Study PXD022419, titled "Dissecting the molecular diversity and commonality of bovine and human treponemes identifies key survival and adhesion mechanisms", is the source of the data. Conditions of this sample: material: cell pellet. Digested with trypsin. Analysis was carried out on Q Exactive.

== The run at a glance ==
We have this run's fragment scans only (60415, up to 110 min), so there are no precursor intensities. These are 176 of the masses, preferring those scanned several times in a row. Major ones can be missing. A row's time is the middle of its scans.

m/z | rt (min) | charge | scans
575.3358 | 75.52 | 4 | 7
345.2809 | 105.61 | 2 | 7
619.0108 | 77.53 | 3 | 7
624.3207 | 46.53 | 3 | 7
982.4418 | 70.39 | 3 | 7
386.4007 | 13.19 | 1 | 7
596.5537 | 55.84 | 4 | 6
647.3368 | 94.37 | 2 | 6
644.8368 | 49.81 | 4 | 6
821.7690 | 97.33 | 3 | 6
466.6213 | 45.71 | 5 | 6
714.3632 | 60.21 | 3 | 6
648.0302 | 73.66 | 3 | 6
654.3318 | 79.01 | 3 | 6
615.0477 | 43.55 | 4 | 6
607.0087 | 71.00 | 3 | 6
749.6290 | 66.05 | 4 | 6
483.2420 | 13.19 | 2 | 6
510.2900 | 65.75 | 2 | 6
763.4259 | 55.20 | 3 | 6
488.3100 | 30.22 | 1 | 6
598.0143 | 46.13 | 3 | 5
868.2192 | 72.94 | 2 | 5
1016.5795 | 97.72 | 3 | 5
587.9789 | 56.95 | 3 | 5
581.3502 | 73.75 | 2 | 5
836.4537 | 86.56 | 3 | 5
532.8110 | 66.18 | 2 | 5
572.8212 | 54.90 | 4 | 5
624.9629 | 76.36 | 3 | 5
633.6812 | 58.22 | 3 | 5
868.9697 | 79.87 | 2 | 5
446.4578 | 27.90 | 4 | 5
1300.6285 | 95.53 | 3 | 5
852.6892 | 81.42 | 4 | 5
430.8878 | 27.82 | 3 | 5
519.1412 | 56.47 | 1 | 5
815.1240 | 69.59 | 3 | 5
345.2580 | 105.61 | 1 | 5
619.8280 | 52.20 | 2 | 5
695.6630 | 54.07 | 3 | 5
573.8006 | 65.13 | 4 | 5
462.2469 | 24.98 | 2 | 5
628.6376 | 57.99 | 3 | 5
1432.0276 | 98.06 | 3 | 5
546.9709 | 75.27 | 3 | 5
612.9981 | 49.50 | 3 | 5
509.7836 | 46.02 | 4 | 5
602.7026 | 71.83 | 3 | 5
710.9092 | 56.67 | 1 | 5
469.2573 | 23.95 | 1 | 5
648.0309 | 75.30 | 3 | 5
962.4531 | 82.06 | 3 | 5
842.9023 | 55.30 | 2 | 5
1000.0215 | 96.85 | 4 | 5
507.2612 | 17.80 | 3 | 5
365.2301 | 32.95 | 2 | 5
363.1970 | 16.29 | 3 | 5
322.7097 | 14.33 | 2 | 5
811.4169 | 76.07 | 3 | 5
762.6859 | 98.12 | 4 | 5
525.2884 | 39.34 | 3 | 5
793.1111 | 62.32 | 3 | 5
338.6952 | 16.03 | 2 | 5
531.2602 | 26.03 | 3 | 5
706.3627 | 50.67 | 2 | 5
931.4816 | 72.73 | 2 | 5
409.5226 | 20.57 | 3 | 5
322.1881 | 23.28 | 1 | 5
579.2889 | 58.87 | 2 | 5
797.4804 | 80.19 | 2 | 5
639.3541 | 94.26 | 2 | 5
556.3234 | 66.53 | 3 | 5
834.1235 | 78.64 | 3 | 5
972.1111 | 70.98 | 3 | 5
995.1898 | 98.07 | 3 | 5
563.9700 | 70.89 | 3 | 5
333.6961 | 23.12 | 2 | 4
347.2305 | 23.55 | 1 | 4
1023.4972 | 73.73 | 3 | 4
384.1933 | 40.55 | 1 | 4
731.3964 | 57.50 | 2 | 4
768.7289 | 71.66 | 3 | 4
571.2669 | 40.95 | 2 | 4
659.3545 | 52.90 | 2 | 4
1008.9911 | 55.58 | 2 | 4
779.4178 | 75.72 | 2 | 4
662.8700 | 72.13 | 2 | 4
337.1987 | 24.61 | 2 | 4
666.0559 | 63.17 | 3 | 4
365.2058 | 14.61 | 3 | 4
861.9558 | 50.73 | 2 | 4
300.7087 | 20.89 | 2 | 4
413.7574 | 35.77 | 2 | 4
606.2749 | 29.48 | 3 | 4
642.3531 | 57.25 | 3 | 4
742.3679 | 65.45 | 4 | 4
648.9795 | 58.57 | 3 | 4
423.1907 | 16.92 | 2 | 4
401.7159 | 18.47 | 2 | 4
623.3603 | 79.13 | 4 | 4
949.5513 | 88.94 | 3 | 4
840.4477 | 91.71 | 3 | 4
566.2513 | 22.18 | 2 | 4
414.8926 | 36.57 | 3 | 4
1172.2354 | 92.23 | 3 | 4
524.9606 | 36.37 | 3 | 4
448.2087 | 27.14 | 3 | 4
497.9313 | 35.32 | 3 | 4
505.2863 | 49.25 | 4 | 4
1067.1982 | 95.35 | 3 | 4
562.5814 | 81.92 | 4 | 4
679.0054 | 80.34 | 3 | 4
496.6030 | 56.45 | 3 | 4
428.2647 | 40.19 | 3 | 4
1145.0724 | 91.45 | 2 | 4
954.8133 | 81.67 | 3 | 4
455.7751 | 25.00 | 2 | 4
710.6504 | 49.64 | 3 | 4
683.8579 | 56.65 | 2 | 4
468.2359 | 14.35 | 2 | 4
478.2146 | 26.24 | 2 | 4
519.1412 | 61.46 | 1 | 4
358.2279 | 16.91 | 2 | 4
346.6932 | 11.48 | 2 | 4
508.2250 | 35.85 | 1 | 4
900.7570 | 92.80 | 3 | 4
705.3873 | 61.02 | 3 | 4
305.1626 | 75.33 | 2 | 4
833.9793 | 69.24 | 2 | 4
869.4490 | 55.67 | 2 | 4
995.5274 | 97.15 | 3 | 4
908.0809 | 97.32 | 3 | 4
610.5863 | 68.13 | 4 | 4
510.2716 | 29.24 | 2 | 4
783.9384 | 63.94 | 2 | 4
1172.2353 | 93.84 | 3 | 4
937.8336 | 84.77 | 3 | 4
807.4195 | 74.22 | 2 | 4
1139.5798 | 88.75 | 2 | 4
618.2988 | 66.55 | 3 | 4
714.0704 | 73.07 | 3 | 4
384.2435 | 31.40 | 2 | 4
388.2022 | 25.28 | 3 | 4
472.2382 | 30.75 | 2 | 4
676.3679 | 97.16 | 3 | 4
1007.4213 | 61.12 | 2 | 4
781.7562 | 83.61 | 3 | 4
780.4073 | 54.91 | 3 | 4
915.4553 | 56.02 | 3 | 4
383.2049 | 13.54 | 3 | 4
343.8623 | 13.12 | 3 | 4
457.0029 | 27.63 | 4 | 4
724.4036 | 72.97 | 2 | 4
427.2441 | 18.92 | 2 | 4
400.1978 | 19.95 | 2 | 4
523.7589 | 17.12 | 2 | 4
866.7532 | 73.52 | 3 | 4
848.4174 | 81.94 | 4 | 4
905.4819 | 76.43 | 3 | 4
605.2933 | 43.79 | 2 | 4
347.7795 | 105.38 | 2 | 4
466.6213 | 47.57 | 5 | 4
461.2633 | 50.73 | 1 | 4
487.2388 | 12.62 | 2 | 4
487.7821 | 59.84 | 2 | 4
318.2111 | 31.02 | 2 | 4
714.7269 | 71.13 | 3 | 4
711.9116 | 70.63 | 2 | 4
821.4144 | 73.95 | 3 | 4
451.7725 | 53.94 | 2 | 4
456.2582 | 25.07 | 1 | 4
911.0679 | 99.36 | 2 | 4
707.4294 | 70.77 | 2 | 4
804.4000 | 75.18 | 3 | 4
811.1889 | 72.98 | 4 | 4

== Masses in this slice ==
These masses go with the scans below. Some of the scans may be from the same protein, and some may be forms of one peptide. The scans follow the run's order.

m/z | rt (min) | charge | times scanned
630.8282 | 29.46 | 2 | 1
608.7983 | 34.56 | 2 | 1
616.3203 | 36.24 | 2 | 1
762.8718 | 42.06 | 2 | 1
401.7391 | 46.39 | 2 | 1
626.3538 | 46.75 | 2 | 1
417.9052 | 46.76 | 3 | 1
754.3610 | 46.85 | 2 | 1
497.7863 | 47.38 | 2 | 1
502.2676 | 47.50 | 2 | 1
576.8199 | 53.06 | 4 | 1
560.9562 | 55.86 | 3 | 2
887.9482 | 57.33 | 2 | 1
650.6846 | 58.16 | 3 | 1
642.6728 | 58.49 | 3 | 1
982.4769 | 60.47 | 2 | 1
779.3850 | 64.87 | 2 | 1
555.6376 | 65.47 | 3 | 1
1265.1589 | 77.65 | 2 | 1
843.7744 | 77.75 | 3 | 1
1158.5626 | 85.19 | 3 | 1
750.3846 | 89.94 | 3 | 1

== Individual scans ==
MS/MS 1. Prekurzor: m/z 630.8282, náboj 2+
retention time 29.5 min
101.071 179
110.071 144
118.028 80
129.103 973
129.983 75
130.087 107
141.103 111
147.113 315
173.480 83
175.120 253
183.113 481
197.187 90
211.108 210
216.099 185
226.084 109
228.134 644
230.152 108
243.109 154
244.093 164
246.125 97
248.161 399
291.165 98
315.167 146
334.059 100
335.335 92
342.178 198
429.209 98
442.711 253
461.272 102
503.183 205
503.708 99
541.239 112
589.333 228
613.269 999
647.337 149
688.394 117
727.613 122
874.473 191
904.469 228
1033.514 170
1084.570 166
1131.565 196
Best match: LNEESVQNVTK, confident
Labelled peaks:
101.071 179 (imm. Q)
110.071 144 (unknown)
118.028 80 (unknown)
129.103 973 (y(1)-H2O)
129.983 75 (unknown)
130.087 107 (y(1)-NH3)
141.103 111 (unknown)
147.113 315 (y(1))
173.480 83 (unknown)
175.120 253 (unknown)
183.113 481 (unknown)
197.187 90 (unknown)
211.108 210 (b(2)-NH3)
216.099 185 (unknown)
226.084 109 (unknown)
228.134 644 (b(2))
230.152 108 (y(2)-H2O)
243.109 154 (unknown)
244.093 164 (unknown)
246.125 97 (unknown)
248.161 399 (y(2))
291.165 98 (unknown)
315.167 146 (internal-SVQ)
334.059 100 (unknown)
335.335 92 (unknown)
342.178 198 (internal-VQN)
429.209 98 (internal-SVQN)
442.711 253 (unknown)
461.272 102 (y(4))
503.183 205 (unknown)
503.708 99 (unknown)
541.239 112 (unknown)
589.333 228 (y(5))
613.269 999 (unknown)
647.337 149 (unknown)
688.394 117 (y(6))
727.613 122 (unknown)
874.473 191 (unknown)
904.469 228 (y(8))
1033.514 170 (y(9))
1084.570 166 (unknown)
1131.565 196 (unknown)

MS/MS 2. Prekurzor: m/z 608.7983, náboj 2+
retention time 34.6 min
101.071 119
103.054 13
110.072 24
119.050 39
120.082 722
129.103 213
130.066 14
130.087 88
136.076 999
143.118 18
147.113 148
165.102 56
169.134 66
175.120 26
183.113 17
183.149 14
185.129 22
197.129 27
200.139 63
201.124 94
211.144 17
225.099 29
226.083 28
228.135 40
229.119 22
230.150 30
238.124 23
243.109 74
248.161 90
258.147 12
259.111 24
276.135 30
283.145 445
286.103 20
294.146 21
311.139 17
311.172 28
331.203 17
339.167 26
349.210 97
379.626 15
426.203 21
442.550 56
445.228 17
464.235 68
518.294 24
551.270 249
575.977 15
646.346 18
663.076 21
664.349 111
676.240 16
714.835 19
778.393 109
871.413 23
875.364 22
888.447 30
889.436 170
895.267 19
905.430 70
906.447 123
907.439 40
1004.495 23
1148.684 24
Best match: YFQNISDTTK, confident
Labelled peaks:
101.071 119 (imm. Q)
103.054 13 (unknown)
110.072 24 (unknown)
119.050 39 (unknown)
120.082 722 (imm. F)
129.103 213 (y(1)-H2O)
130.066 14 (unknown)
130.087 88 (y(1)-NH3)
136.076 999 (imm. Y)
143.118 18 (unknown)
147.113 148 (y(1))
165.102 56 (unknown)
169.134 66 (unknown)
175.120 26 (unknown)
183.113 17 (internal-IS-H2O)
183.149 14 (unknown)
185.129 22 (unknown)
197.129 27 (unknown)
200.139 63 (internal-NI-CO)
201.124 94 (internal-IS)
211.144 17 (unknown)
225.099 29 (unknown)
226.083 28 (unknown)
228.135 40 (internal-NI)
229.119 22 (unknown)
230.150 30 (y(2)-H2O)
238.124 23 (unknown)
243.109 74 (internal-QN)
248.161 90 (y(2))
258.147 12 (unknown)
259.111 24 (unknown)
276.135 30 (y(5)++)
283.145 445 (a(2))
286.103 20 (unknown)
294.146 21 (unknown)
311.139 17 (b(2))
311.172 28 (unknown)
331.203 17 (y(3)-H2O)
339.167 26 (unknown)
349.210 97 (y(3))
379.626 15 (unknown)
426.203 21 (unknown)
442.550 56 (unknown)
445.228 17 (unknown)
464.235 68 (y(4))
518.294 24 (unknown)
551.270 249 (y(5))
575.977 15 (unknown)
646.346 18 (y(6)-H2O)
663.076 21 (unknown)
664.349 111 (y(6))
676.240 16 (unknown)
714.835 19 (unknown)
778.393 109 (y(7))
871.413 23 (unknown)
875.364 22 (unknown)
888.447 30 (y(8)-H2O)
889.436 170 (y(8)-NH3)
895.267 19 (unknown)
905.430 70 (unknown)
906.447 123 (y(8))
907.439 40 (unknown)
1004.495 23 (unknown)
1148.684 24 (unknown)

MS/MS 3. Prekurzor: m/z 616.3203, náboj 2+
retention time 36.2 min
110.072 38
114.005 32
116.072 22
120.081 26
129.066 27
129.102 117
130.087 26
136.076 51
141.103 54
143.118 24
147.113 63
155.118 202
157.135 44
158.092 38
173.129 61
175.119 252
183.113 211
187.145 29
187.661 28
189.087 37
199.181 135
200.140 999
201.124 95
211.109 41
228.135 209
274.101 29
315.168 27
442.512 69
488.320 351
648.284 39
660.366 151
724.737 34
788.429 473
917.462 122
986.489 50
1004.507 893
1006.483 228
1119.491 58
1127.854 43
Best match: NISEGAGDLTVR, confident
Labelled peaks:
110.072 38 (unknown)
114.005 32 (unknown)
116.072 22 (unknown)
120.081 26 (unknown)
129.066 27 (internal-GA)
129.102 117 (unknown)
130.087 26 (unknown)
136.076 51 (unknown)
141.103 54 (unknown)
143.118 24 (unknown)
147.113 63 (unknown)
155.118 202 (unknown)
157.135 44 (unknown)
158.092 38 (y(1)-NH3)
173.129 61 (internal-IS-CO)
175.119 252 (y(1))
183.113 211 (internal-IS-H2O)
187.145 29 (unknown)
187.661 28 (unknown)
189.087 37 (unknown)
199.181 135 (unknown)
200.140 999 (a(2))
201.124 95 (internal-IS)
211.109 41 (b(2)-NH3)
228.135 209 (b(2))
274.101 29 (internal-SEG)
315.168 27 (b(3))
442.512 69 (unknown)
488.320 351 (y(4))
648.284 39 (unknown)
660.366 151 (y(6))
724.737 34 (unknown)
788.429 473 (y(8))
917.462 122 (y(9))
986.489 50 (y(10)-H2O)
1004.507 893 (y(10))
1006.483 228 (unknown)
1119.491 58 (unknown)
1127.854 43 (unknown)

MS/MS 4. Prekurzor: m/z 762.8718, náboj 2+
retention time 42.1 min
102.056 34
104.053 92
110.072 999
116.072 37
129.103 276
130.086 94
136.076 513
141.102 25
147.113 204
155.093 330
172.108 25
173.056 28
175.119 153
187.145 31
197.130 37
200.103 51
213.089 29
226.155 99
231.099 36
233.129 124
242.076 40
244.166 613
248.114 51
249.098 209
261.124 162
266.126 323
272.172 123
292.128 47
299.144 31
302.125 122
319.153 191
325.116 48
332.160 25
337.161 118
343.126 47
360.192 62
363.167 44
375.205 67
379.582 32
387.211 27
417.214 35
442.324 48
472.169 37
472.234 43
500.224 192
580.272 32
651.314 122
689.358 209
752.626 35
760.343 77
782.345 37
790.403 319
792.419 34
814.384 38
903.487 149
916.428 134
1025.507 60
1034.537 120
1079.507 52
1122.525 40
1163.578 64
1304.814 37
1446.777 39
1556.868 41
Best match: HQAYPYVGYAMPK, confident
Labelled peaks:
102.056 34 (unknown)
104.053 92 (imm. M)
110.072 999 (imm. H)
116.072 37 (unknown)
129.103 276 (y(1)-H2O)
130.086 94 (y(1)-NH3)
136.076 513 (imm. Y)
141.102 25 (unknown)
147.113 204 (y(1))
155.093 330 (unknown)
172.108 25 (internal-QA-CO)
173.056 28 (unknown)
175.119 153 (unknown)
187.145 31 (unknown)
197.130 37 (unknown)
200.103 51 (internal-QA)
213.089 29 (unknown)
226.155 99 (y(2)-H2O)
231.099 36 (unknown)
233.129 124 (internal-YP-CO)
242.076 40 (unknown)
244.166 613 (y(2))
248.114 51 (b(2)-H2O)
249.098 209 (b(2)-NH3)
261.124 162 (internal-YP)
266.126 323 (b(2))
272.172 123 (unknown)
292.128 47 (internal-GYA)
299.144 31 (unknown)
302.125 122 (unknown)
319.153 191 (b(3)-H2O)
325.116 48 (unknown)
332.160 25 (internal-AYP)
337.161 118 (b(3))
343.126 47 (unknown)
360.192 62 (internal-PYV)
363.167 44 (internal-QAY)
375.205 67 (y(3))
379.582 32 (unknown)
387.211 27 (unknown)
417.214 35 (internal-PYVG)
442.324 48 (unknown)
472.169 37 (unknown)
472.234 43 (a(4))
500.224 192 (b(4))
580.272 32 (unknown)
651.314 122 (internal-PYVGYA)
689.358 209 (unknown)
752.626 35 (unknown)
760.343 77 (b(6))
782.345 37 (unknown)
790.403 319 (unknown)
792.419 34 (unknown)
814.384 38 (unknown)
903.487 149 (unknown)
916.428 134 (b(8))
1025.507 60 (y(9))
1034.537 120 (unknown)
1079.507 52 (b(9))
1122.525 40 (unknown)
1163.578 64 (unknown)
1304.814 37 (unknown)
1446.777 39 (unknown)
1556.868 41 (unknown)

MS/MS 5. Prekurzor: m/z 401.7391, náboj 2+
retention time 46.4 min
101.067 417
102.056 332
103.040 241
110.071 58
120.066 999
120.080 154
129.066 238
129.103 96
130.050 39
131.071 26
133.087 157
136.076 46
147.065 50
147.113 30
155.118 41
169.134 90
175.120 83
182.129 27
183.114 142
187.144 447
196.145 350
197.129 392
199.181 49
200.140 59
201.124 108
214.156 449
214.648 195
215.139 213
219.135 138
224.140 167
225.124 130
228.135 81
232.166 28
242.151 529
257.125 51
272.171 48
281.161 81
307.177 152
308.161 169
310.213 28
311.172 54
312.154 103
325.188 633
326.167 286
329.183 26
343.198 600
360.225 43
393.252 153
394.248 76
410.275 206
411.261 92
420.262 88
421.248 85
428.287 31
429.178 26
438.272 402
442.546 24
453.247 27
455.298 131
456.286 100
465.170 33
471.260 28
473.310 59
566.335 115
Best match: QITIQVT, confident
Labelled peaks:
101.067 417 (unknown)
102.056 332 (y(1)-H2O)
103.040 241 (unknown)
110.071 58 (unknown)
120.066 999 (y(1))
120.080 154 (unknown)
129.066 238 (unknown)
129.103 96 (unknown)
130.050 39 (unknown)
131.071 26 (unknown)
133.087 157 (unknown)
136.076 46 (unknown)
147.065 50 (unknown)
147.113 30 (unknown)
155.118 41 (unknown)
169.134 90 (unknown)
175.120 83 (unknown)
182.129 27 (unknown)
183.114 142 (unknown)
187.144 447 (internal-IT-CO)
196.145 350 (unknown)
197.129 392 (internal-IT-H2O)
199.181 49 (unknown)
200.140 59 (internal-QV-CO)
201.124 108 (y(2)-H2O)
214.156 449 (a(2))
214.648 195 (unknown)
215.139 213 (internal-IT)
219.135 138 (y(2))
224.140 167 (b(2)-H2O)
225.124 130 (b(2)-NH3)
228.135 81 (internal-QV)
232.166 28 (unknown)
242.151 529 (b(2))
257.125 51 (unknown)
272.171 48 (unknown)
281.161 81 (unknown)
307.177 152 (unknown)
308.161 169 (unknown)
310.213 28 (unknown)
311.172 54 (unknown)
312.154 103 (unknown)
325.188 633 (b(3)-H2O)
326.167 286 (unknown)
329.183 26 (y(3)-H2O)
343.198 600 (b(3))
360.225 43 (unknown)
393.252 153 (unknown)
394.248 76 (unknown)
410.275 206 (unknown)
411.261 92 (unknown)
420.262 88 (unknown)
421.248 85 (unknown)
428.287 31 (a(4))
429.178 26 (unknown)
438.272 402 (b(4)-H2O)
442.546 24 (unknown)
453.247 27 (unknown)
455.298 131 (unknown)
456.286 100 (b(4))
465.170 33 (unknown)
471.260 28 (unknown)
473.310 59 (unknown)
566.335 115 (b(5)-H2O)

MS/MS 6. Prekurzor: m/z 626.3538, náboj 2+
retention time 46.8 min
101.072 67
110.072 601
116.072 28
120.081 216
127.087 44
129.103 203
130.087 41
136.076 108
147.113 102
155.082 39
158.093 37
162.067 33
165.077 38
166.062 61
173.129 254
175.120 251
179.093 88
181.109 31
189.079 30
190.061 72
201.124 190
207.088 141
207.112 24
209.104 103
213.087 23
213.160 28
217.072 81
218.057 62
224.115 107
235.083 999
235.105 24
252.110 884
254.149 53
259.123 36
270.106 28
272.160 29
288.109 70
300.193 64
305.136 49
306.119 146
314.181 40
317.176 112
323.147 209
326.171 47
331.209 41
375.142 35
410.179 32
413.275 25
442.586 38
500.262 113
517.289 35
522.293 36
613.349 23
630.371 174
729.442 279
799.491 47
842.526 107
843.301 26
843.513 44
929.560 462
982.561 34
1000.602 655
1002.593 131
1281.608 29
Best match: NHASIVLWGVR, confident
Labelled peaks:
101.072 67 (unknown)
110.072 601 (imm. H)
116.072 28 (unknown)
120.081 216 (unknown)
127.087 44 (unknown)
129.103 203 (unknown)
130.087 41 (unknown)
136.076 108 (unknown)
147.113 102 (unknown)
155.082 39 (unknown)
158.093 37 (y(1)-NH3)
162.067 33 (unknown)
165.077 38 (unknown)
166.062 61 (unknown)
173.129 254 (internal-SI-CO)
175.120 251 (y(1))
179.093 88 (unknown)
181.109 31 (internal-HA-CO)
189.079 30 (unknown)
190.061 72 (unknown)
201.124 190 (internal-SI)
207.088 141 (unknown)
207.112 24 (unknown)
209.104 103 (internal-HA)
213.087 23 (unknown)
213.160 28 (internal-IV)
217.072 81 (unknown)
218.057 62 (unknown)
224.115 107 (a(2))
235.083 999 (b(2)-NH3)
235.105 24 (unknown)
252.110 884 (b(2))
254.149 53 (internal-ASI-H2O)
259.123 36 (unknown)
270.106 28 (unknown)
272.160 29 (internal-ASI)
288.109 70 (unknown)
300.193 64 (internal-SIV)
305.136 49 (b(3)-H2O)
306.119 146 (b(3)-NH3)
314.181 40 (y(3)-NH3)
317.176 112 (unknown)
323.147 209 (b(3))
326.171 47 (unknown)
331.209 41 (y(3))
375.142 35 (unknown)
410.179 32 (b(4))
413.275 25 (internal-SIVL)
442.586 38 (unknown)
500.262 113 (y(4)-NH3)
517.289 35 (y(4))
522.293 36 (unknown)
613.349 23 (y(5)-NH3)
630.371 174 (y(5))
729.442 279 (y(6))
799.491 47 (unknown)
842.526 107 (y(7))
843.301 26 (unknown)
843.513 44 (unknown)
929.560 462 (y(8))
982.561 34 (unknown)
1000.602 655 (y(9))
1002.593 131 (unknown)
1281.608 29 (unknown)

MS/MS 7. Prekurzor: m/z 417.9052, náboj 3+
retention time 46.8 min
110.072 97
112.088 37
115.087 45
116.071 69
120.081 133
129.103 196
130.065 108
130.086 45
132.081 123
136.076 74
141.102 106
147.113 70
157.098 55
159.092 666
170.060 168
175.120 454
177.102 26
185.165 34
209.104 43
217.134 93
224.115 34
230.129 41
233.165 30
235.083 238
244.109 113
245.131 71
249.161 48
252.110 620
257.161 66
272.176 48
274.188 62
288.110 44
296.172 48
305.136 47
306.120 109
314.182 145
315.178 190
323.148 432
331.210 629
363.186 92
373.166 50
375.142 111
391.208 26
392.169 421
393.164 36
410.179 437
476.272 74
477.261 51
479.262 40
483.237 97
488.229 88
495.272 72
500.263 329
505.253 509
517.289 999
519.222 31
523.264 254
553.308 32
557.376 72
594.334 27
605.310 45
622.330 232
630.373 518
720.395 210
Same neutral mass as scan 6, at another charge and at about the same time. The peaks in common include scan 6's b(2), b(3), b(4), y(1), y(3), y(4) and y(5).
Best match: NHASIVLWGVR, confident
Labelled peaks:
110.072 97 (imm. H)
112.088 37 (imm. R-NH3)
115.087 45 (unknown)
116.071 69 (unknown)
120.081 133 (unknown)
129.103 196 (internal-GV-CO)
130.065 108 (unknown)
130.086 45 (unknown)
132.081 123 (unknown)
136.076 74 (unknown)
141.102 106 (unknown)
147.113 70 (unknown)
157.098 55 (internal-GV)
159.092 666 (imm. W)
170.060 168 (unknown)
175.120 454 (y(1))
177.102 26 (unknown)
185.165 34 (unknown)
209.104 43 (internal-HA)
217.134 93 (unknown)
224.115 34 (a(2))
230.129 41 (unknown)
233.165 30 (unknown)
235.083 238 (b(2)-NH3)
244.109 113 (internal-WG)
245.131 71 (unknown)
249.161 48 (unknown)
252.110 620 (b(2))
257.161 66 (y(2)-NH3)
272.176 48 (unknown)
274.188 62 (y(2))
288.110 44 (unknown)
296.172 48 (unknown)
305.136 47 (b(3)-H2O)
306.120 109 (b(3)-NH3)
314.182 145 (y(3)-NH3)
315.178 190 (unknown)
323.148 432 (b(3))
331.210 629 (y(3))
363.186 92 (unknown)
373.166 50 (unknown)
375.142 111 (unknown)
391.208 26 (unknown)
392.169 421 (b(4)-H2O)
393.164 36 (unknown)
410.179 437 (b(4))
476.272 74 (unknown)
477.261 51 (unknown)
479.262 40 (unknown)
483.237 97 (unknown)
488.229 88 (unknown)
495.272 72 (a(5))
500.263 329 (y(4)-NH3)
505.253 509 (b(5)-H2O)
517.289 999 (y(4))
519.222 31 (unknown)
523.264 254 (b(5))
553.308 32 (unknown)
557.376 72 (unknown)
594.334 27 (a(6))
605.310 45 (b(6)-NH3)
622.330 232 (b(6))
630.373 518 (y(5))
720.395 210 (unknown)

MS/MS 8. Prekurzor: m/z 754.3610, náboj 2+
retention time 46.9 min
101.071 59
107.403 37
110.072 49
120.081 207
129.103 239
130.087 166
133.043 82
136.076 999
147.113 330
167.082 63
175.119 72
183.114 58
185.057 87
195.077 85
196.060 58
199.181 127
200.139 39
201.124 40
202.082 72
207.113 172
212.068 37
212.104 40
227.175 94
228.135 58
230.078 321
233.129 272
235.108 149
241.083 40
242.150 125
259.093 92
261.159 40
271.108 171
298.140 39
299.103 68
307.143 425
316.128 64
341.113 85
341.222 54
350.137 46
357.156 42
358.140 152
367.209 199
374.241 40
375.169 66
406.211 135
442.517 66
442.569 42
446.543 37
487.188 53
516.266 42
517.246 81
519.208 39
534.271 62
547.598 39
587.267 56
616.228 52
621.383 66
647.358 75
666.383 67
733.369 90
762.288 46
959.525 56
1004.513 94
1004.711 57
Best match: NPYEEEVLQVC(cam)K, confident
Labelled peaks:
101.071 59 (imm. Q)
107.403 37 (unknown)
110.072 49 (unknown)
120.081 207 (unknown)
129.103 239 (y(1)-H2O)
130.087 166 (y(1)-NH3)
133.043 82 (imm. C(cam))
136.076 999 (imm. Y)
147.113 330 (y(1))
167.082 63 (unknown)
175.119 72 (unknown)
183.114 58 (unknown)
185.057 87 (unknown)
195.077 85 (b(2)-NH3)
196.060 58 (unknown)
199.181 127 (unknown)
200.139 39 (internal-QV-CO)
201.124 40 (unknown)
202.082 72 (unknown)
207.113 172 (unknown)
212.068 37 (unknown)
212.104 40 (b(2))
227.175 94 (unknown)
228.135 58 (internal-QV)
230.078 321 (unknown)
233.129 272 (unknown)
235.108 149 (unknown)
241.083 40 (internal-EE-H2O)
242.150 125 (internal-LQ)
259.093 92 (internal-EE)
261.159 40 (unknown)
271.108 171 (unknown)
298.140 39 (unknown)
299.103 68 (unknown)
307.143 425 (y(2))
316.128 64 (unknown)
341.113 85 (unknown)
341.222 54 (internal-VLQ)
350.137 46 (unknown)
357.156 42 (b(3)-H2O)
358.140 152 (b(3)-NH3)
367.209 199 (unknown)
374.241 40 (unknown)
375.169 66 (b(3))
406.211 135 (y(3))
442.517 66 (unknown)
442.569 42 (unknown)
446.543 37 (unknown)
487.188 53 (b(4)-NH3)
516.266 42 (unknown)
517.246 81 (y(4)-NH3)
519.208 39 (internal-PYEE)
534.271 62 (y(4))
547.598 39 (unknown)
587.267 56 (unknown)
616.228 52 (b(5)-NH3)
621.383 66 (unknown)
647.358 75 (y(5))
666.383 67 (unknown)
733.369 90 (unknown)
762.288 46 (b(6))
959.525 56 (unknown)
1004.513 94 (y(8))
1004.711 57 (unknown)

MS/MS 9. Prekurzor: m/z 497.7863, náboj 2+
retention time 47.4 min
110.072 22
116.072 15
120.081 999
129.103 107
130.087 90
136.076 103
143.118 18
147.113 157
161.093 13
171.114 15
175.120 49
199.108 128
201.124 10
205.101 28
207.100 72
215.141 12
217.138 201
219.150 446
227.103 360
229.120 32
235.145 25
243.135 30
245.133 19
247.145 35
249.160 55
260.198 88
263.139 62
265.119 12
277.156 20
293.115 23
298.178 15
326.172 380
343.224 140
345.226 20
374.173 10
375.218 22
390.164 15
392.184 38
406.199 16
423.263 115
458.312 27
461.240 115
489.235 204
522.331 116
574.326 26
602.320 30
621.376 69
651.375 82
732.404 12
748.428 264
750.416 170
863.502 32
Best match: FVPEVYIK, confident
Labelled peaks:
110.072 22 (unknown)
116.072 15 (unknown)
120.081 999 (imm. F)
129.103 107 (y(1)-H2O)
130.087 90 (y(1)-NH3)
136.076 103 (imm. Y)
143.118 18 (unknown)
147.113 157 (y(1))
161.093 13 (unknown)
171.114 15 (unknown)
175.120 49 (unknown)
199.108 128 (internal-PE-CO)
201.124 10 (internal-EV-CO)
205.101 28 (unknown)
207.100 72 (unknown)
215.141 12 (unknown)
217.138 201 (unknown)
219.150 446 (a(2))
227.103 360 (internal-PE)
229.120 32 (internal-EV)
235.145 25 (internal-VY-CO)
243.135 30 (unknown)
245.133 19 (unknown)
247.145 35 (b(2))
249.160 55 (internal-YI-CO)
260.198 88 (y(2))
263.139 62 (internal-VY)
265.119 12 (unknown)
277.156 20 (internal-YI)
293.115 23 (unknown)
298.178 15 (unknown)
326.172 380 (internal-VPE)
343.224 140 (unknown)
345.226 20 (unknown)
374.173 10 (internal-EVY-H2O)
375.218 22 (unknown)
390.164 15 (unknown)
392.184 38 (internal-EVY)
406.199 16 (unknown)
423.263 115 (y(3))
458.312 27 (unknown)
461.240 115 (unknown)
489.235 204 (internal-PEVY)
522.331 116 (y(4))
574.326 26 (unknown)
602.320 30 (internal-PEVYI)
621.376 69 (unknown)
651.375 82 (y(5))
732.404 12 (unknown)
748.428 264 (y(6))
750.416 170 (unknown)
863.502 32 (unknown)

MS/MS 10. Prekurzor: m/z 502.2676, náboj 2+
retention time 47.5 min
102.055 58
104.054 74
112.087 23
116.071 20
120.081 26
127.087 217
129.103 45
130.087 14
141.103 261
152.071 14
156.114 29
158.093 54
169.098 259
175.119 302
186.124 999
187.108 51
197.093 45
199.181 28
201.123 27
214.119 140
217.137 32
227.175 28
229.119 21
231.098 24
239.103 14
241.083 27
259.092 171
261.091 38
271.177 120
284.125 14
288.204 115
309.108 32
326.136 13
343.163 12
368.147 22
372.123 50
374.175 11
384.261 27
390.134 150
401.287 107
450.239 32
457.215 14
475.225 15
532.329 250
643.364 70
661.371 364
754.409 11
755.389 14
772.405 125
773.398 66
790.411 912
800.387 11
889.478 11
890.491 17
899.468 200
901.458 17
Best match: NVEEMILR, confident
Labelled peaks:
102.055 58 (imm. E)
104.054 74 (imm. M)
112.087 23 (imm. R-NH3)
116.071 20 (unknown)
120.081 26 (unknown)
127.087 217 (unknown)
129.103 45 (unknown)
130.087 14 (unknown)
141.103 261 (unknown)
152.071 14 (unknown)
156.114 29 (unknown)
158.093 54 (y(1)-NH3)
169.098 259 (unknown)
175.119 302 (y(1))
186.124 999 (a(2))
187.108 51 (unknown)
197.093 45 (b(2)-NH3)
199.181 28 (internal-IL-CO)
201.123 27 (internal-VE-CO)
214.119 140 (b(2))
217.137 32 (unknown)
227.175 28 (internal-IL)
229.119 21 (internal-VE)
231.098 24 (internal-EE-CO)
239.103 14 (unknown)
241.083 27 (internal-EE-H2O)
259.092 171 (internal-EE)
261.091 38 (internal-EM)
271.177 120 (y(2)-NH3)
284.125 14 (unknown)
288.204 115 (y(2))
309.108 32 (unknown)
326.136 13 (b(3)-NH3)
343.163 12 (b(3))
368.147 22 (unknown)
372.123 50 (internal-EEM-H2O)
374.175 11 (internal-EMI)
384.261 27 (y(3)-NH3)
390.134 150 (internal-EEM)
401.287 107 (y(3))
450.239 32 (unknown)
457.215 14 (unknown)
475.225 15 (unknown)
532.329 250 (y(4))
643.364 70 (y(5)-H2O)
661.371 364 (y(5))
754.409 11 (unknown)
755.389 14 (unknown)
772.405 125 (y(6)-H2O)
773.398 66 (unknown)
790.411 912 (y(6))
800.387 11 (unknown)
889.478 11 (y(7))
890.491 17 (unknown)
899.468 200 (unknown)
901.458 17 (unknown)

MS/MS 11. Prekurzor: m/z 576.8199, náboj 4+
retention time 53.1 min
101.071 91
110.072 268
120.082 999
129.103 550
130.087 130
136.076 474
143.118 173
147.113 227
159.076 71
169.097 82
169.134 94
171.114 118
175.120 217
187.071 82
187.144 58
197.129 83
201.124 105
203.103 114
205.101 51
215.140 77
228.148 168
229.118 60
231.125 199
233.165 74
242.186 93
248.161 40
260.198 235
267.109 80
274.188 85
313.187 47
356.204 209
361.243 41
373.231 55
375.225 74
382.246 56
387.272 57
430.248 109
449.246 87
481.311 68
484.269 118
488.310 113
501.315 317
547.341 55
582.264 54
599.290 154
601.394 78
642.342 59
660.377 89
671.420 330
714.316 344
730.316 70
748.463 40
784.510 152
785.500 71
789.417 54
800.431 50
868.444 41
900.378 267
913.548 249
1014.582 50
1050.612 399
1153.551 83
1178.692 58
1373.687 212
Best match: RAQQDDADILKHELGINLVR, confident
Labelled peaks:
101.071 91 (imm. Q)
110.072 268 (imm. H)
120.082 999 (unknown)
129.103 550 (unknown)
130.087 130 (unknown)
136.076 474 (unknown)
143.118 173 (unknown)
147.113 227 (unknown)
159.076 71 (unknown)
169.097 82 (unknown)
169.134 94 (unknown)
171.114 118 (unknown)
175.120 217 (y(1))
187.071 82 (unknown)
187.144 58 (unknown)
197.129 83 (unknown)
201.124 105 (unknown)
203.103 114 (unknown)
205.101 51 (unknown)
215.140 77 (unknown)
228.148 168 (b(2))
229.118 60 (unknown)
231.125 199 (unknown)
233.165 74 (unknown)
242.186 93 (unknown)
248.161 40 (unknown)
260.198 235 (unknown)
267.109 80 (unknown)
274.188 85 (y(2))
313.187 47 (unknown)
356.204 209 (b(3))
361.243 41 (unknown)
373.231 55 (unknown)
375.225 74 (unknown)
382.246 56 (unknown)
387.272 57 (y(3))
430.248 109 (unknown)
449.246 87 (unknown)
481.311 68 (unknown)
484.269 118 (b(4))
488.310 113 (unknown)
501.315 317 (y(4))
547.341 55 (unknown)
582.264 54 (b(5)-NH3)
599.290 154 (b(5))
601.394 78 (unknown)
642.342 59 (unknown)
660.377 89 (unknown)
671.420 330 (y(6))
714.316 344 (b(6))
730.316 70 (unknown)
748.463 40 (unknown)
784.510 152 (y(7))
785.500 71 (unknown)
789.417 54 (unknown)
800.431 50 (unknown)
868.444 41 (unknown)
900.378 267 (b(8))
913.548 249 (y(8))
1014.582 50 (unknown)
1050.612 399 (y(9))
1153.551 83 (unknown)
1178.692 58 (y(10))
1373.687 212 (b(12)-H2O)

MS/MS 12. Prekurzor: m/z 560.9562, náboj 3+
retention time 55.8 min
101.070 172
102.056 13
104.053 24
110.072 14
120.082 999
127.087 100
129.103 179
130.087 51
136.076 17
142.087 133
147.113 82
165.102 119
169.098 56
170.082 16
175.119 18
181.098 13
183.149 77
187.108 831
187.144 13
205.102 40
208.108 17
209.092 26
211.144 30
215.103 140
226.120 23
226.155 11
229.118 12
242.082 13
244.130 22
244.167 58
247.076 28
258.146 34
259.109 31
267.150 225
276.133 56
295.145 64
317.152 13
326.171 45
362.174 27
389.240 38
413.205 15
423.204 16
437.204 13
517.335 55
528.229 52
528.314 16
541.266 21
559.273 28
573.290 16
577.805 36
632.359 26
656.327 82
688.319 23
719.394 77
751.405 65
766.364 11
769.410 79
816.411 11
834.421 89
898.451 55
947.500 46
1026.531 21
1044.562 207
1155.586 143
Best match: DVFFQPLDSDKLEK, confident
Labelled peaks:
101.070 172 (imm. Q)
102.056 13 (imm. E)
104.053 24 (unknown)
110.072 14 (unknown)
120.082 999 (imm. F)
127.087 100 (unknown)
129.103 179 (y(1)-H2O)
130.087 51 (y(1)-NH3)
136.076 17 (unknown)
142.087 133 (unknown)
147.113 82 (y(1))
165.102 119 (unknown)
169.098 56 (unknown)
170.082 16 (unknown)
175.119 18 (unknown)
181.098 13 (unknown)
183.149 77 (internal-PL-CO)
187.108 831 (a(2))
187.144 13 (unknown)
205.102 40 (unknown)
208.108 17 (unknown)
209.092 26 (unknown)
211.144 30 (internal-PL)
215.103 140 (b(2))
226.120 23 (internal-QP)
226.155 11 (unknown)
229.118 12 (internal-LD)
242.082 13 (unknown)
244.130 22 (internal-DK)
244.167 58 (unknown)
247.076 28 (unknown)
258.146 34 (y(2)-H2O)
259.109 31 (unknown)
267.150 225 (internal-FF-CO)
276.133 56 (internal-FQ)
295.145 64 (internal-FF)
317.152 13 (unknown)
326.171 45 (internal-PLD)
362.174 27 (b(3))
389.240 38 (y(3))
413.205 15 (internal-PLDS)
423.204 16 (internal-FFQ)
437.204 13 (unknown)
517.335 55 (y(4))
528.229 52 (internal-PLDSD)
528.314 16 (unknown)
541.266 21 (unknown)
559.273 28 (unknown)
573.290 16 (unknown)
577.805 36 (y(10)-H2O++)
632.359 26 (y(5))
656.327 82 (internal-PLDSDK)
688.319 23 (unknown)
719.394 77 (y(6))
751.405 65 (unknown)
766.364 11 (unknown)
769.410 79 (unknown)
816.411 11 (y(7)-H2O)
834.421 89 (y(7))
898.451 55 (unknown)
947.500 46 (y(8))
1026.531 21 (unknown)
1044.562 207 (y(9))
1155.586 143 (y(10)-NH3)

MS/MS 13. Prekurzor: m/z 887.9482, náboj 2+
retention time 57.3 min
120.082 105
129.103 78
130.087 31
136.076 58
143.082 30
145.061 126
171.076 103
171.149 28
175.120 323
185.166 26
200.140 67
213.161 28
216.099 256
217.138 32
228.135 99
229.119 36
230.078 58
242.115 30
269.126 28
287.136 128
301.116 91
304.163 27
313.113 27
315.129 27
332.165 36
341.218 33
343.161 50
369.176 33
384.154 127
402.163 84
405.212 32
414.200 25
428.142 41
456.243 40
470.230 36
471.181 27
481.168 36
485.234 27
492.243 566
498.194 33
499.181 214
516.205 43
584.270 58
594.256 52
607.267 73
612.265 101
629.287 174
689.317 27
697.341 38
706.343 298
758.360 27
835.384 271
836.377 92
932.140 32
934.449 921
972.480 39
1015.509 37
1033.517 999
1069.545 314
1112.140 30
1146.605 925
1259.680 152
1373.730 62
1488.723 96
Best match: SGAADNLLVVEVDSTER, confident
Labelled peaks:
120.082 105 (unknown)
129.103 78 (unknown)
130.087 31 (unknown)
136.076 58 (unknown)
143.082 30 (internal-AA)
145.061 126 (b(2))
171.076 103 (unknown)
171.149 28 (unknown)
175.120 323 (y(1))
185.166 26 (internal-LV-CO)
200.140 67 (internal-NL-CO)
213.161 28 (internal-LV)
216.099 256 (b(3))
217.138 32 (unknown)
228.135 99 (internal-NL)
229.119 36 (internal-VE)
230.078 58 (internal-DN)
242.115 30 (unknown)
269.126 28 (b(4)-H2O)
287.136 128 (b(4))
301.116 91 (internal-ADN)
304.163 27 (y(2))
313.113 27 (unknown)
315.129 27 (internal-GAAD)
332.165 36 (unknown)
341.218 33 (internal-NLL)
343.161 50 (internal-DNL)
369.176 33 (unknown)
384.154 127 (b(5)-H2O)
402.163 84 (b(5))
405.212 32 (y(3))
414.200 25 (internal-ADNL)
428.142 41 (unknown)
456.243 40 (internal-DNLL)
470.230 36 (unknown)
471.181 27 (unknown)
481.168 36 (unknown)
485.234 27 (unknown)
492.243 566 (y(4))
498.194 33 (b(6)-H2O)
499.181 214 (b(6)-NH3)
516.205 43 (b(6))
584.270 58 (unknown)
594.256 52 (unknown)
607.267 73 (y(5))
612.265 101 (b(7)-NH3)
629.287 174 (b(7))
689.317 27 (y(6)-NH3)
697.341 38 (unknown)
706.343 298 (y(6))
758.360 27 (unknown)
835.384 271 (y(7))
836.377 92 (unknown)
932.140 32 (unknown)
934.449 921 (y(8))
972.480 39 (unknown)
1015.509 37 (y(9)-H2O)
1033.517 999 (y(9))
1069.545 314 (b(11))
1112.140 30 (unknown)
1146.605 925 (y(10))
1259.680 152 (y(11))
1373.730 62 (y(12))
1488.723 96 (unknown)

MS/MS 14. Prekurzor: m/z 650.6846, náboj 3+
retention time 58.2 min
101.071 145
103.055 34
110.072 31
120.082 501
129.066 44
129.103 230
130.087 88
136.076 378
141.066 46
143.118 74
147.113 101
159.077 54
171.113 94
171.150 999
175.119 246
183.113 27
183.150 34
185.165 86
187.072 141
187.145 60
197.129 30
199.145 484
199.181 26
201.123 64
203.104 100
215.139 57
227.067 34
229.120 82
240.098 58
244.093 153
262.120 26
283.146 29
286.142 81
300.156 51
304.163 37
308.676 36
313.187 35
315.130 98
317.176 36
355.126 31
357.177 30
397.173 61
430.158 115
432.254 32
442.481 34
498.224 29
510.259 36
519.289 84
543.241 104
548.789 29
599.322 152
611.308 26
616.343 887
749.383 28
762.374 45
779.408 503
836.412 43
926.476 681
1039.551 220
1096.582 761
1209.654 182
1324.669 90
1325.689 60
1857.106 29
Best match: VVIGEQDLGLFYPSKER, confident
Labelled peaks:
101.071 145 (imm. Q)
103.055 34 (unknown)
110.072 31 (unknown)
120.082 501 (imm. F)
129.066 44 (unknown)
129.103 230 (unknown)
130.087 88 (unknown)
136.076 378 (imm. Y)
141.066 46 (unknown)
143.118 74 (internal-IG-CO)
147.113 101 (unknown)
159.077 54 (internal-GE-CO)
171.113 94 (internal-IG)
171.150 999 (a(2))
175.119 246 (y(1))
183.113 27 (unknown)
183.150 34 (unknown)
185.165 86 (unknown)
187.072 141 (internal-GE)
187.145 60 (unknown)
197.129 30 (unknown)
199.145 484 (b(2))
199.181 26 (unknown)
201.123 64 (internal-DL-CO)
203.104 100 (unknown)
215.139 57 (unknown)
227.067 34 (unknown)
229.120 82 (internal-DL)
240.098 58 (unknown)
244.093 153 (internal-QD)
262.120 26 (unknown)
283.146 29 (unknown)
286.142 81 (internal-DLG)
300.156 51 (internal-IGE)
304.163 37 (y(2))
308.676 36 (y(5)++)
313.187 35 (internal-PSK)
315.130 98 (internal-GEQ)
317.176 36 (unknown)
355.126 31 (unknown)
357.177 30 (internal-QDL)
397.173 61 (unknown)
430.158 115 (internal-GEQD)
432.254 32 (y(3))
442.481 34 (unknown)
498.224 29 (unknown)
510.259 36 (unknown)
519.289 84 (y(4))
543.241 104 (unknown)
548.789 29 (y(9)++)
599.322 152 (y(5)-NH3)
611.308 26 (unknown)
616.343 887 (y(5))
749.383 28 (unknown)
762.374 45 (y(6)-NH3)
779.408 503 (y(6))
836.412 43 (unknown)
926.476 681 (y(7))
1039.551 220 (y(8))
1096.582 761 (y(9))
1209.654 182 (y(10))
1324.669 90 (unknown)
1325.689 60 (unknown)
1857.106 29 (unknown)

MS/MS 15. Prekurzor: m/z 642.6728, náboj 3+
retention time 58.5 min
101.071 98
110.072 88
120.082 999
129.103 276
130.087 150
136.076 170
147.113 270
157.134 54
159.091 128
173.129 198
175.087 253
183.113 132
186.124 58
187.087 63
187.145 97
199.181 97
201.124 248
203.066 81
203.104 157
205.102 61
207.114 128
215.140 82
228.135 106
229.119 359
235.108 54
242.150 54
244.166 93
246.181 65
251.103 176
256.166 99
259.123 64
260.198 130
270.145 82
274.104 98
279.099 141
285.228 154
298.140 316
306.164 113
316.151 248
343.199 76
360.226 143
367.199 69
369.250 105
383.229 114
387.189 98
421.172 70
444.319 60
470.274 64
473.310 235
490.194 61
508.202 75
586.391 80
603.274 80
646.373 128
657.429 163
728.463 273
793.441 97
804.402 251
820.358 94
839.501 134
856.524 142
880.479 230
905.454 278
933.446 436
Best match: LTDRFGNELSFSDAIIK, confident
Labelled peaks:
101.071 98 (unknown)
110.072 88 (unknown)
120.082 999 (imm. F)
129.103 276 (y(1)-H2O)
130.087 150 (y(1)-NH3)
136.076 170 (unknown)
147.113 270 (y(1))
157.134 54 (unknown)
159.091 128 (unknown)
173.129 198 (unknown)
175.087 253 (unknown)
183.113 132 (unknown)
186.124 58 (unknown)
187.087 63 (unknown)
187.145 97 (y(3)++)
199.181 97 (unknown)
201.124 248 (unknown)
203.066 81 (unknown)
203.104 157 (unknown)
205.102 61 (unknown)
207.114 128 (unknown)
215.140 82 (b(2))
228.135 106 (unknown)
229.119 359 (unknown)
235.108 54 (unknown)
242.150 54 (unknown)
244.166 93 (unknown)
246.181 65 (unknown)
251.103 176 (unknown)
256.166 99 (unknown)
259.123 64 (unknown)
260.198 130 (y(2))
270.145 82 (unknown)
274.104 98 (internal-SDA)
279.099 141 (unknown)
285.228 154 (unknown)
298.140 316 (unknown)
306.164 113 (unknown)
316.151 248 (unknown)
343.199 76 (unknown)
360.226 143 (unknown)
367.199 69 (unknown)
369.250 105 (unknown)
383.229 114 (unknown)
387.189 98 (internal-SDAI)
421.172 70 (internal-FSDA)
444.319 60 (y(4))
470.274 64 (unknown)
473.310 235 (unknown)
490.194 61 (unknown)
508.202 75 (unknown)
586.391 80 (unknown)
603.274 80 (unknown)
646.373 128 (y(6))
657.429 163 (unknown)
728.463 273 (unknown)
793.441 97 (y(7))
804.402 251 (b(7))
820.358 94 (unknown)
839.501 134 (unknown)
856.524 142 (unknown)
880.479 230 (y(8))
905.454 278 (a(8))
933.446 436 (b(8))
Likely interfering peptide: LDSLQAAILNVK, 2+, precursor 642.88. Ions: b(2) at 229.119 | y(2) at 246.181 | b(3) at 316.151 | y(3) at 360.226 | y(4) at 473.310 | y(5) at 586.391 | y(6) at 657.429 | y(8) at 856.524

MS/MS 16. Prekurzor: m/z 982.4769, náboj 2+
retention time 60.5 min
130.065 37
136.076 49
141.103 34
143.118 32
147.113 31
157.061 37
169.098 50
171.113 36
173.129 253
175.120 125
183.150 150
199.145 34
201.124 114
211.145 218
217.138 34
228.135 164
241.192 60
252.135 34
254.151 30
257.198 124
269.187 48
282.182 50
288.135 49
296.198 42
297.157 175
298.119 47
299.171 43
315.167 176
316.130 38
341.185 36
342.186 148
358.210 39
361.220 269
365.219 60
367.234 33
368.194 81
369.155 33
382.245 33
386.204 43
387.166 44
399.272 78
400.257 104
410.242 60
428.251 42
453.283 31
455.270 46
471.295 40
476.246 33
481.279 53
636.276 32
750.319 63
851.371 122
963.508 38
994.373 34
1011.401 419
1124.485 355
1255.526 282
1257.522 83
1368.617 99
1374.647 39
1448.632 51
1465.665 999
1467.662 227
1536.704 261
Best match: SIGGIAPLMIC(cam)TNC(cam)DSVR, confident
Labelled peaks:
130.065 37 (unknown)
136.076 49 (unknown)
141.103 34 (internal-AP-CO)
143.118 32 (internal-IG-CO)
147.113 31 (unknown)
157.061 37 (unknown)
169.098 50 (internal-AP)
171.113 36 (internal-IG)
173.129 253 (a(2))
175.120 125 (y(1))
183.150 150 (internal-PL-CO)
199.145 34 (unknown)
201.124 114 (b(2))
211.145 218 (internal-PL)
217.138 34 (unknown)
228.135 164 (internal-IGG)
241.192 60 (unknown)
252.135 34 (unknown)
254.151 30 (unknown)
257.198 124 (unknown)
269.187 48 (unknown)
282.182 50 (internal-IAP)
288.135 49 (unknown)
296.198 42 (unknown)
297.157 175 (b(4)-H2O)
298.119 47 (unknown)
299.171 43 (internal-GGIA)
315.167 176 (b(4))
316.130 38 (unknown)
341.185 36 (unknown)
342.186 148 (internal-PLM)
358.210 39 (unknown)
361.220 269 (y(3))
365.219 60 (unknown)
367.234 33 (unknown)
368.194 81 (unknown)
369.155 33 (unknown)
382.245 33 (unknown)
386.204 43 (unknown)
387.166 44 (unknown)
399.272 78 (unknown)
400.257 104 (a(5))
410.242 60 (b(5)-H2O)
428.251 42 (b(5))
453.283 31 (unknown)
455.270 46 (internal-PLMI)
471.295 40 (unknown)
476.246 33 (y(4))
481.279 53 (b(6)-H2O)
636.276 32 (y(5))
750.319 63 (y(6))
851.371 122 (y(7))
963.508 38 (unknown)
994.373 34 (y(8)-NH3)
1011.401 419 (y(8))
1124.485 355 (y(9))
1255.526 282 (y(10))
1257.522 83 (unknown)
1368.617 99 (y(11))
1374.647 39 (unknown)
1448.632 51 (y(12)-NH3)
1465.665 999 (y(12))
1467.662 227 (unknown)
1536.704 261 (y(13))

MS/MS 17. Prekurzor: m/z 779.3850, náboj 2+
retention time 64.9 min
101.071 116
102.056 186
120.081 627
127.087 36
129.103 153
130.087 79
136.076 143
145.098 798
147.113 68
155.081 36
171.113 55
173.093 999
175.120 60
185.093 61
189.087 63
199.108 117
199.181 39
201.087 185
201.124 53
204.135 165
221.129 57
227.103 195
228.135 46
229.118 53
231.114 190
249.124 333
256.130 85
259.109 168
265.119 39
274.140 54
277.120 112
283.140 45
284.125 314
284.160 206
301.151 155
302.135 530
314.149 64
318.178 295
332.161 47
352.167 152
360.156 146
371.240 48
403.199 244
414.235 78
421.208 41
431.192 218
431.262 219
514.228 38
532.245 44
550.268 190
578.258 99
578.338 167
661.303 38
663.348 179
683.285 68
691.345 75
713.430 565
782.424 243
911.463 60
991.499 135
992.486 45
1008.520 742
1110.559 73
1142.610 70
Best match: TAEFTPEGFFLNGK, confident
Labelled peaks:
101.071 116 (unknown)
102.056 186 (imm. E)
120.081 627 (imm. F)
127.087 36 (unknown)
129.103 153 (y(1)-H2O)
130.087 79 (y(1)-NH3)
136.076 143 (unknown)
145.098 798 (a(2))
147.113 68 (y(1))
155.081 36 (b(2)-H2O)
171.113 55 (internal-TP-CO)
173.093 999 (b(2))
175.120 60 (unknown)
185.093 61 (unknown)
189.087 63 (unknown)
199.108 117 (internal-TP)
199.181 39 (unknown)
201.087 185 (internal-AE)
201.124 53 (unknown)
204.135 165 (y(2))
221.129 57 (internal-FT-CO)
227.103 195 (internal-PE)
228.135 46 (internal-LN)
229.118 53 (unknown)
231.114 190 (internal-FT-H2O)
249.124 333 (internal-FT)
256.130 85 (unknown)
259.109 168 (internal-EF-H2O)
265.119 39 (unknown)
274.140 54 (a(3))
277.120 112 (internal-EF)
283.140 45 (unknown)
284.125 314 (b(3)-H2O)
284.160 206 (unknown)
301.151 155 (y(3)-NH3)
302.135 530 (b(3))
314.149 64 (unknown)
318.178 295 (y(3))
332.161 47 (unknown)
352.167 152 (internal-GFF)
360.156 146 (unknown)
371.240 48 (unknown)
403.199 244 (unknown)
414.235 78 (y(4)-NH3)
421.208 41 (unknown)
431.192 218 (b(4)-H2O)
431.262 219 (y(4))
514.228 38 (unknown)
532.245 44 (b(5)-H2O)
550.268 190 (unknown)
578.258 99 (internal-PEGFF)
578.338 167 (y(5))
661.303 38 (unknown)
663.348 179 (unknown)
683.285 68 (unknown)
691.345 75 (internal-PEGFFL)
713.430 565 (unknown)
782.424 243 (y(7))
911.463 60 (y(8))
991.499 135 (y(9)-NH3)
992.486 45 (unknown)
1008.520 742 (y(9))
1110.559 73 (unknown)
1142.610 70 (unknown)

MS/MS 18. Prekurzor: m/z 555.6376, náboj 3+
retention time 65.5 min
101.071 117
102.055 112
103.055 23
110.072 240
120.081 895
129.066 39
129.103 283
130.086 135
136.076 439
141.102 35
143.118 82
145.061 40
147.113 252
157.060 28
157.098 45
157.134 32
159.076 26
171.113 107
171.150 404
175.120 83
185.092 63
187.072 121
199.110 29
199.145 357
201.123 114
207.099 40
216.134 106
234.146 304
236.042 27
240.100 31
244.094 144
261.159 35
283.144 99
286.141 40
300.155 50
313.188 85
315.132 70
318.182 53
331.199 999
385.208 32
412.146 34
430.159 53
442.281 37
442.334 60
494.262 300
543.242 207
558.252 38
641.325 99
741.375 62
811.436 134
Relative to scan 14, the neutral mass is about 285.14 Da lighter. The peaks in common include that scan's b(2). Moved by the same mass: scan 14's y(3) to 147.113 (y(1) here), y(4) to 234.146 (y(2) here), y(5) to 331.199 (y(3) here), y(6) to 494.262 (y(4) here), y(7) to 641.325 (y(5) here).
Best match: VVIGEQDLGLFYPSK, confident
Labelled peaks:
101.071 117 (imm. Q)
102.055 112 (imm. E)
103.055 23 (unknown)
110.072 240 (unknown)
120.081 895 (imm. F)
129.066 39 (unknown)
129.103 283 (y(1)-H2O)
130.086 135 (y(1)-NH3)
136.076 439 (imm. Y)
141.102 35 (unknown)
143.118 82 (internal-IG-CO)
145.061 40 (unknown)
147.113 252 (y(1))
157.060 28 (unknown)
157.098 45 (y(3)-H2O++)
157.134 32 (unknown)
159.076 26 (internal-GE-CO)
171.113 107 (internal-IG)
171.150 404 (a(2))
175.120 83 (unknown)
185.092 63 (internal-PS)
187.072 121 (internal-GE)
199.110 29 (unknown)
199.145 357 (b(2))
201.123 114 (unknown)
207.099 40 (unknown)
216.134 106 (y(2)-H2O)
234.146 304 (y(2))
236.042 27 (unknown)
240.100 31 (unknown)
244.094 144 (internal-QD)
261.159 35 (internal-LF)
283.144 99 (unknown)
286.141 40 (internal-DLG)
300.155 50 (internal-IGE)
313.188 85 (y(3)-H2O)
315.132 70 (internal-GEQ)
318.182 53 (internal-GLF)
331.199 999 (y(3))
385.208 32 (unknown)
412.146 34 (unknown)
430.159 53 (internal-GEQD)
442.281 37 (unknown)
442.334 60 (unknown)
494.262 300 (y(4))
543.242 207 (unknown)
558.252 38 (unknown)
641.325 99 (y(5))
741.375 62 (b(7))
811.436 134 (y(7))

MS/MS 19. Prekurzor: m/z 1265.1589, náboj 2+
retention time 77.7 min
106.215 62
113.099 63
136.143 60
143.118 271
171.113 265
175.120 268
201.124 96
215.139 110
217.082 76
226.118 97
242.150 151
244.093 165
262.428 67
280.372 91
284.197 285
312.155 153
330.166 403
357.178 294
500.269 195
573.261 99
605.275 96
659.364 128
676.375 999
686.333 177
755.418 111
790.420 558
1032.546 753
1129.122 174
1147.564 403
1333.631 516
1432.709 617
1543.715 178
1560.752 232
Best match: AVLTDLQDIQVWDIENPQLYR, confident
Labelled peaks:
106.215 62 (unknown)
113.099 63 (unknown)
136.143 60 (unknown)
143.118 271 (a(2))
171.113 265 (b(2))
175.120 268 (y(1))
201.124 96 (unknown)
215.139 110 (internal-LT)
217.082 76 (internal-TD)
226.118 97 (internal-PQ)
242.150 151 (internal-LQ)
244.093 165 (internal-QD)
262.428 67 (unknown)
280.372 91 (unknown)
284.197 285 (b(3))
312.155 153 (internal-LTD-H2O)
330.166 403 (internal-LTD)
357.178 294 (internal-DLQ)
500.269 195 (b(5))
573.261 99 (unknown)
605.275 96 (unknown)
659.364 128 (y(5)-NH3)
676.375 999 (y(5))
686.333 177 (unknown)
755.418 111 (unknown)
790.420 558 (y(6))
1032.546 753 (y(8))
1129.122 174 (unknown)
1147.564 403 (y(9))
1333.631 516 (y(10))
1432.709 617 (y(11))
1543.715 178 (unknown)
1560.752 232 (y(12))

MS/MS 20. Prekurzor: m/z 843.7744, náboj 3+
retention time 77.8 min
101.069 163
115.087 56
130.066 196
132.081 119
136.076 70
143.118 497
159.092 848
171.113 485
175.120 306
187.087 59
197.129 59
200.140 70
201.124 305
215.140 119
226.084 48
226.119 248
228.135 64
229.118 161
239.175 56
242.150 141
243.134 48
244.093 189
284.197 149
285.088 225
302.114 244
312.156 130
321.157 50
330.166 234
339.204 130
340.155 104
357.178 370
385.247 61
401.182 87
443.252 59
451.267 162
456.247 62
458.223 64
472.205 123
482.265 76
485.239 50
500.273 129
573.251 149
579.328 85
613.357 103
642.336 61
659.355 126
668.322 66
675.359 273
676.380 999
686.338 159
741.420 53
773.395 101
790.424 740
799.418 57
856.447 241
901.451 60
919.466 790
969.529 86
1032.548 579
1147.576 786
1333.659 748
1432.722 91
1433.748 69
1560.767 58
Same neutral mass as scan 19, in a different charge state and at about the same time. Shared peaks include that scan's b(5), y(1), y(5), y(6), y(8), y(9), y(10) and y(11).
Best match: AVLTDLQDIQVWDIENPQLYR, confident
Labelled peaks:
101.069 163 (unknown)
115.087 56 (unknown)
130.066 196 (unknown)
132.081 119 (unknown)
136.076 70 (imm. Y)
143.118 497 (a(2))
159.092 848 (imm. W)
171.113 485 (b(2))
175.120 306 (y(1))
187.087 59 (unknown)
197.129 59 (internal-LT-H2O)
200.140 70 (internal-QV-CO)
201.124 305 (internal-DL-CO)
215.140 119 (internal-LT)
226.084 48 (unknown)
226.119 248 (internal-PQ)
228.135 64 (internal-QV)
229.118 161 (internal-DL)
239.175 56 (unknown)
242.150 141 (internal-LQ)
243.134 48 (internal-IE)
244.093 189 (internal-QD)
284.197 149 (b(3))
285.088 225 (unknown)
302.114 244 (internal-WD)
312.156 130 (internal-LTD-H2O)
321.157 50 (y(2)-NH3)
330.166 234 (internal-LTD)
339.204 130 (internal-PQL)
340.155 104 (unknown)
357.178 370 (internal-DLQ)
385.247 61 (b(4))
401.182 87 (internal-VWD)
443.252 59 (internal-LTDL)
451.267 162 (y(3))
456.247 62 (internal-DIQV)
458.223 64 (internal-TDLQ)
472.205 123 (internal-DLQD)
482.265 76 (b(5)-H2O)
485.239 50 (internal-QDIQ)
500.273 129 (b(5))
573.251 149 (unknown)
579.328 85 (y(4))
613.357 103 (b(6))
642.336 61 (unknown)
659.355 126 (y(5)-NH3)
668.322 66 (unknown)
675.359 273 (unknown)
676.380 999 (y(5))
686.338 159 (unknown)
741.420 53 (b(7))
773.395 101 (y(6)-NH3)
790.424 740 (y(6))
799.418 57 (unknown)
856.447 241 (b(8))
901.451 60 (y(7)-H2O)
919.466 790 (y(7))
969.529 86 (b(9))
1032.548 579 (y(8))
1147.576 786 (y(9))
1333.659 748 (y(10))
1432.722 91 (y(11))
1433.748 69 (unknown)
1560.767 58 (unknown)

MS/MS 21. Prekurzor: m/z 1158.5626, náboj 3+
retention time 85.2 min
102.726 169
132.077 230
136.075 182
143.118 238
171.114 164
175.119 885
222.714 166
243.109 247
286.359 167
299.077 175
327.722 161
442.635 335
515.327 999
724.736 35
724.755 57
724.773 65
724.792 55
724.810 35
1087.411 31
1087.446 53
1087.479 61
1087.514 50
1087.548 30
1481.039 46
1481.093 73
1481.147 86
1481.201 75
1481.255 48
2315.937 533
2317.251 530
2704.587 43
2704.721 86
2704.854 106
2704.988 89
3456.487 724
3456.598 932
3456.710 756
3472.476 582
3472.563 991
Best match: none found

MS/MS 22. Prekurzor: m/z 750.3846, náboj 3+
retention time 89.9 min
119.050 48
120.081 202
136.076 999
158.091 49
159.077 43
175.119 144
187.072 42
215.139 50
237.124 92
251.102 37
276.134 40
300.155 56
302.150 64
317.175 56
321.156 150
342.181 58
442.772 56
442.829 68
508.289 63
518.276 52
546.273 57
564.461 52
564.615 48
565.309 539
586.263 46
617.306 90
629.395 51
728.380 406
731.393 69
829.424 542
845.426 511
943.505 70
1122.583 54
Best match: ADIPPFGFAIDYLTYGGIYR, fairly confident
Labelled peaks:
119.050 48 (unknown)
120.081 202 (imm. F)
136.076 999 (imm. Y)
158.091 49 (y(1)-NH3)
159.077 43 (a(2))
175.119 144 (y(1))
187.072 42 (b(2))
215.139 50 (internal-LT)
237.124 92 (unknown)
251.102 37 (unknown)
276.134 40 (internal-GFA)
300.155 56 (b(3))
302.150 64 (internal-PFG)
317.175 56 (unknown)
321.156 150 (y(2)-NH3)
342.181 58 (internal-PPF)
442.772 56 (unknown)
442.829 68 (unknown)
508.289 63 (y(4))
518.276 52 (unknown)
546.273 57 (internal-PPFGF)
564.461 52 (unknown)
564.615 48 (unknown)
565.309 539 (y(5))
586.263 46 (unknown)
617.306 90 (internal-PPFGFA)
629.395 51 (unknown)
728.380 406 (y(6))
731.393 69 (unknown)
829.424 542 (y(7))
845.426 511 (b(8))
943.505 70 (unknown)
1122.583 54 (unknown)

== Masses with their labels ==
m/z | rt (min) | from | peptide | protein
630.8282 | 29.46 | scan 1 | LNEESVQNVTK | HAMP domain protein (Modular protein) (A0A0B7GU10)
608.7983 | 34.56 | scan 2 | YFQNISDTTK | HAMP domain protein (Modular protein) (A0A0B7GU10)
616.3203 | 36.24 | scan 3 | NISEGAGDLTVR | HAMP domain protein (Modular protein) (A0A0B7GU10)
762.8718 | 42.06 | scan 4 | HQAYPYVGYAMPK | lacZ
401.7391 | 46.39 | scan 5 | QITIQVT | lacZ
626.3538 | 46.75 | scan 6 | NHASIVLWGVR | lacZ
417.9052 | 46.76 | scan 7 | NHASIVLWGVR | lacZ
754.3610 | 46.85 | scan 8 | NPYEEEVLQVC(cam)K | HAMP domain protein (Modular protein) (A0A0B7GU10)
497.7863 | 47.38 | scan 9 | FVPEVYIK | lacZ
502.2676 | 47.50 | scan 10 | NVEEMILR | lacZ
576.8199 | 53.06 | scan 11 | RAQQDDADILKHELGINLVR | lacZ
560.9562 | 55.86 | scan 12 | DVFFQPLDSDKLEK | lacZ
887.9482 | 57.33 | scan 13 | SGAADNLLVVEVDSTER | lacZ
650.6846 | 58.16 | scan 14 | VVIGEQDLGLFYPSKER | lacZ
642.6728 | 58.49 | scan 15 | LTDRFGNELSFSDAIIK | lacZ
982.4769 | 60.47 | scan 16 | SIGGIAPLMIC(cam)TNC(cam)DSVR | lacZ
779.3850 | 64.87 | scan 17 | TAEFTPEGFFLNGK | lacZ
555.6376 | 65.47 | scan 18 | VVIGEQDLGLFYPSK | lacZ
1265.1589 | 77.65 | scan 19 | AVLTDLQDIQVWDIENPQLYR | lacZ
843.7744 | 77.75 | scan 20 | AVLTDLQDIQVWDIENPQLYR | lacZ
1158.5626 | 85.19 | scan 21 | not assigned | -
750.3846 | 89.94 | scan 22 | ADIPPFGFAIDYLTYGGIYR | lacZ

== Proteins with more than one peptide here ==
- Scans 1, 2, 3 and 8: 4 peptides of HAMP domain protein (Modular protein) (FUT82_00630, A0A0B7GU10, Treponema phagedenis). These scans cover residues 56-65, 99-110, 339-350 and 694-704 of its 711 residues.
- Scans 4, 5, 6, 7, 9, 10, 11, 12, 13, 14, 15, 16, 17, 18, 19, 20 and 22: 15 peptides of Beta-galactosidase (lacZ, A0A0B7GXG2, Treponema phagedenis). These scans cover residues 118-154, 160-181, 231-251, 275-288, 298-330, 373-380, 383-393, 578-612, 685-701 and 749-755 of its 755 residues.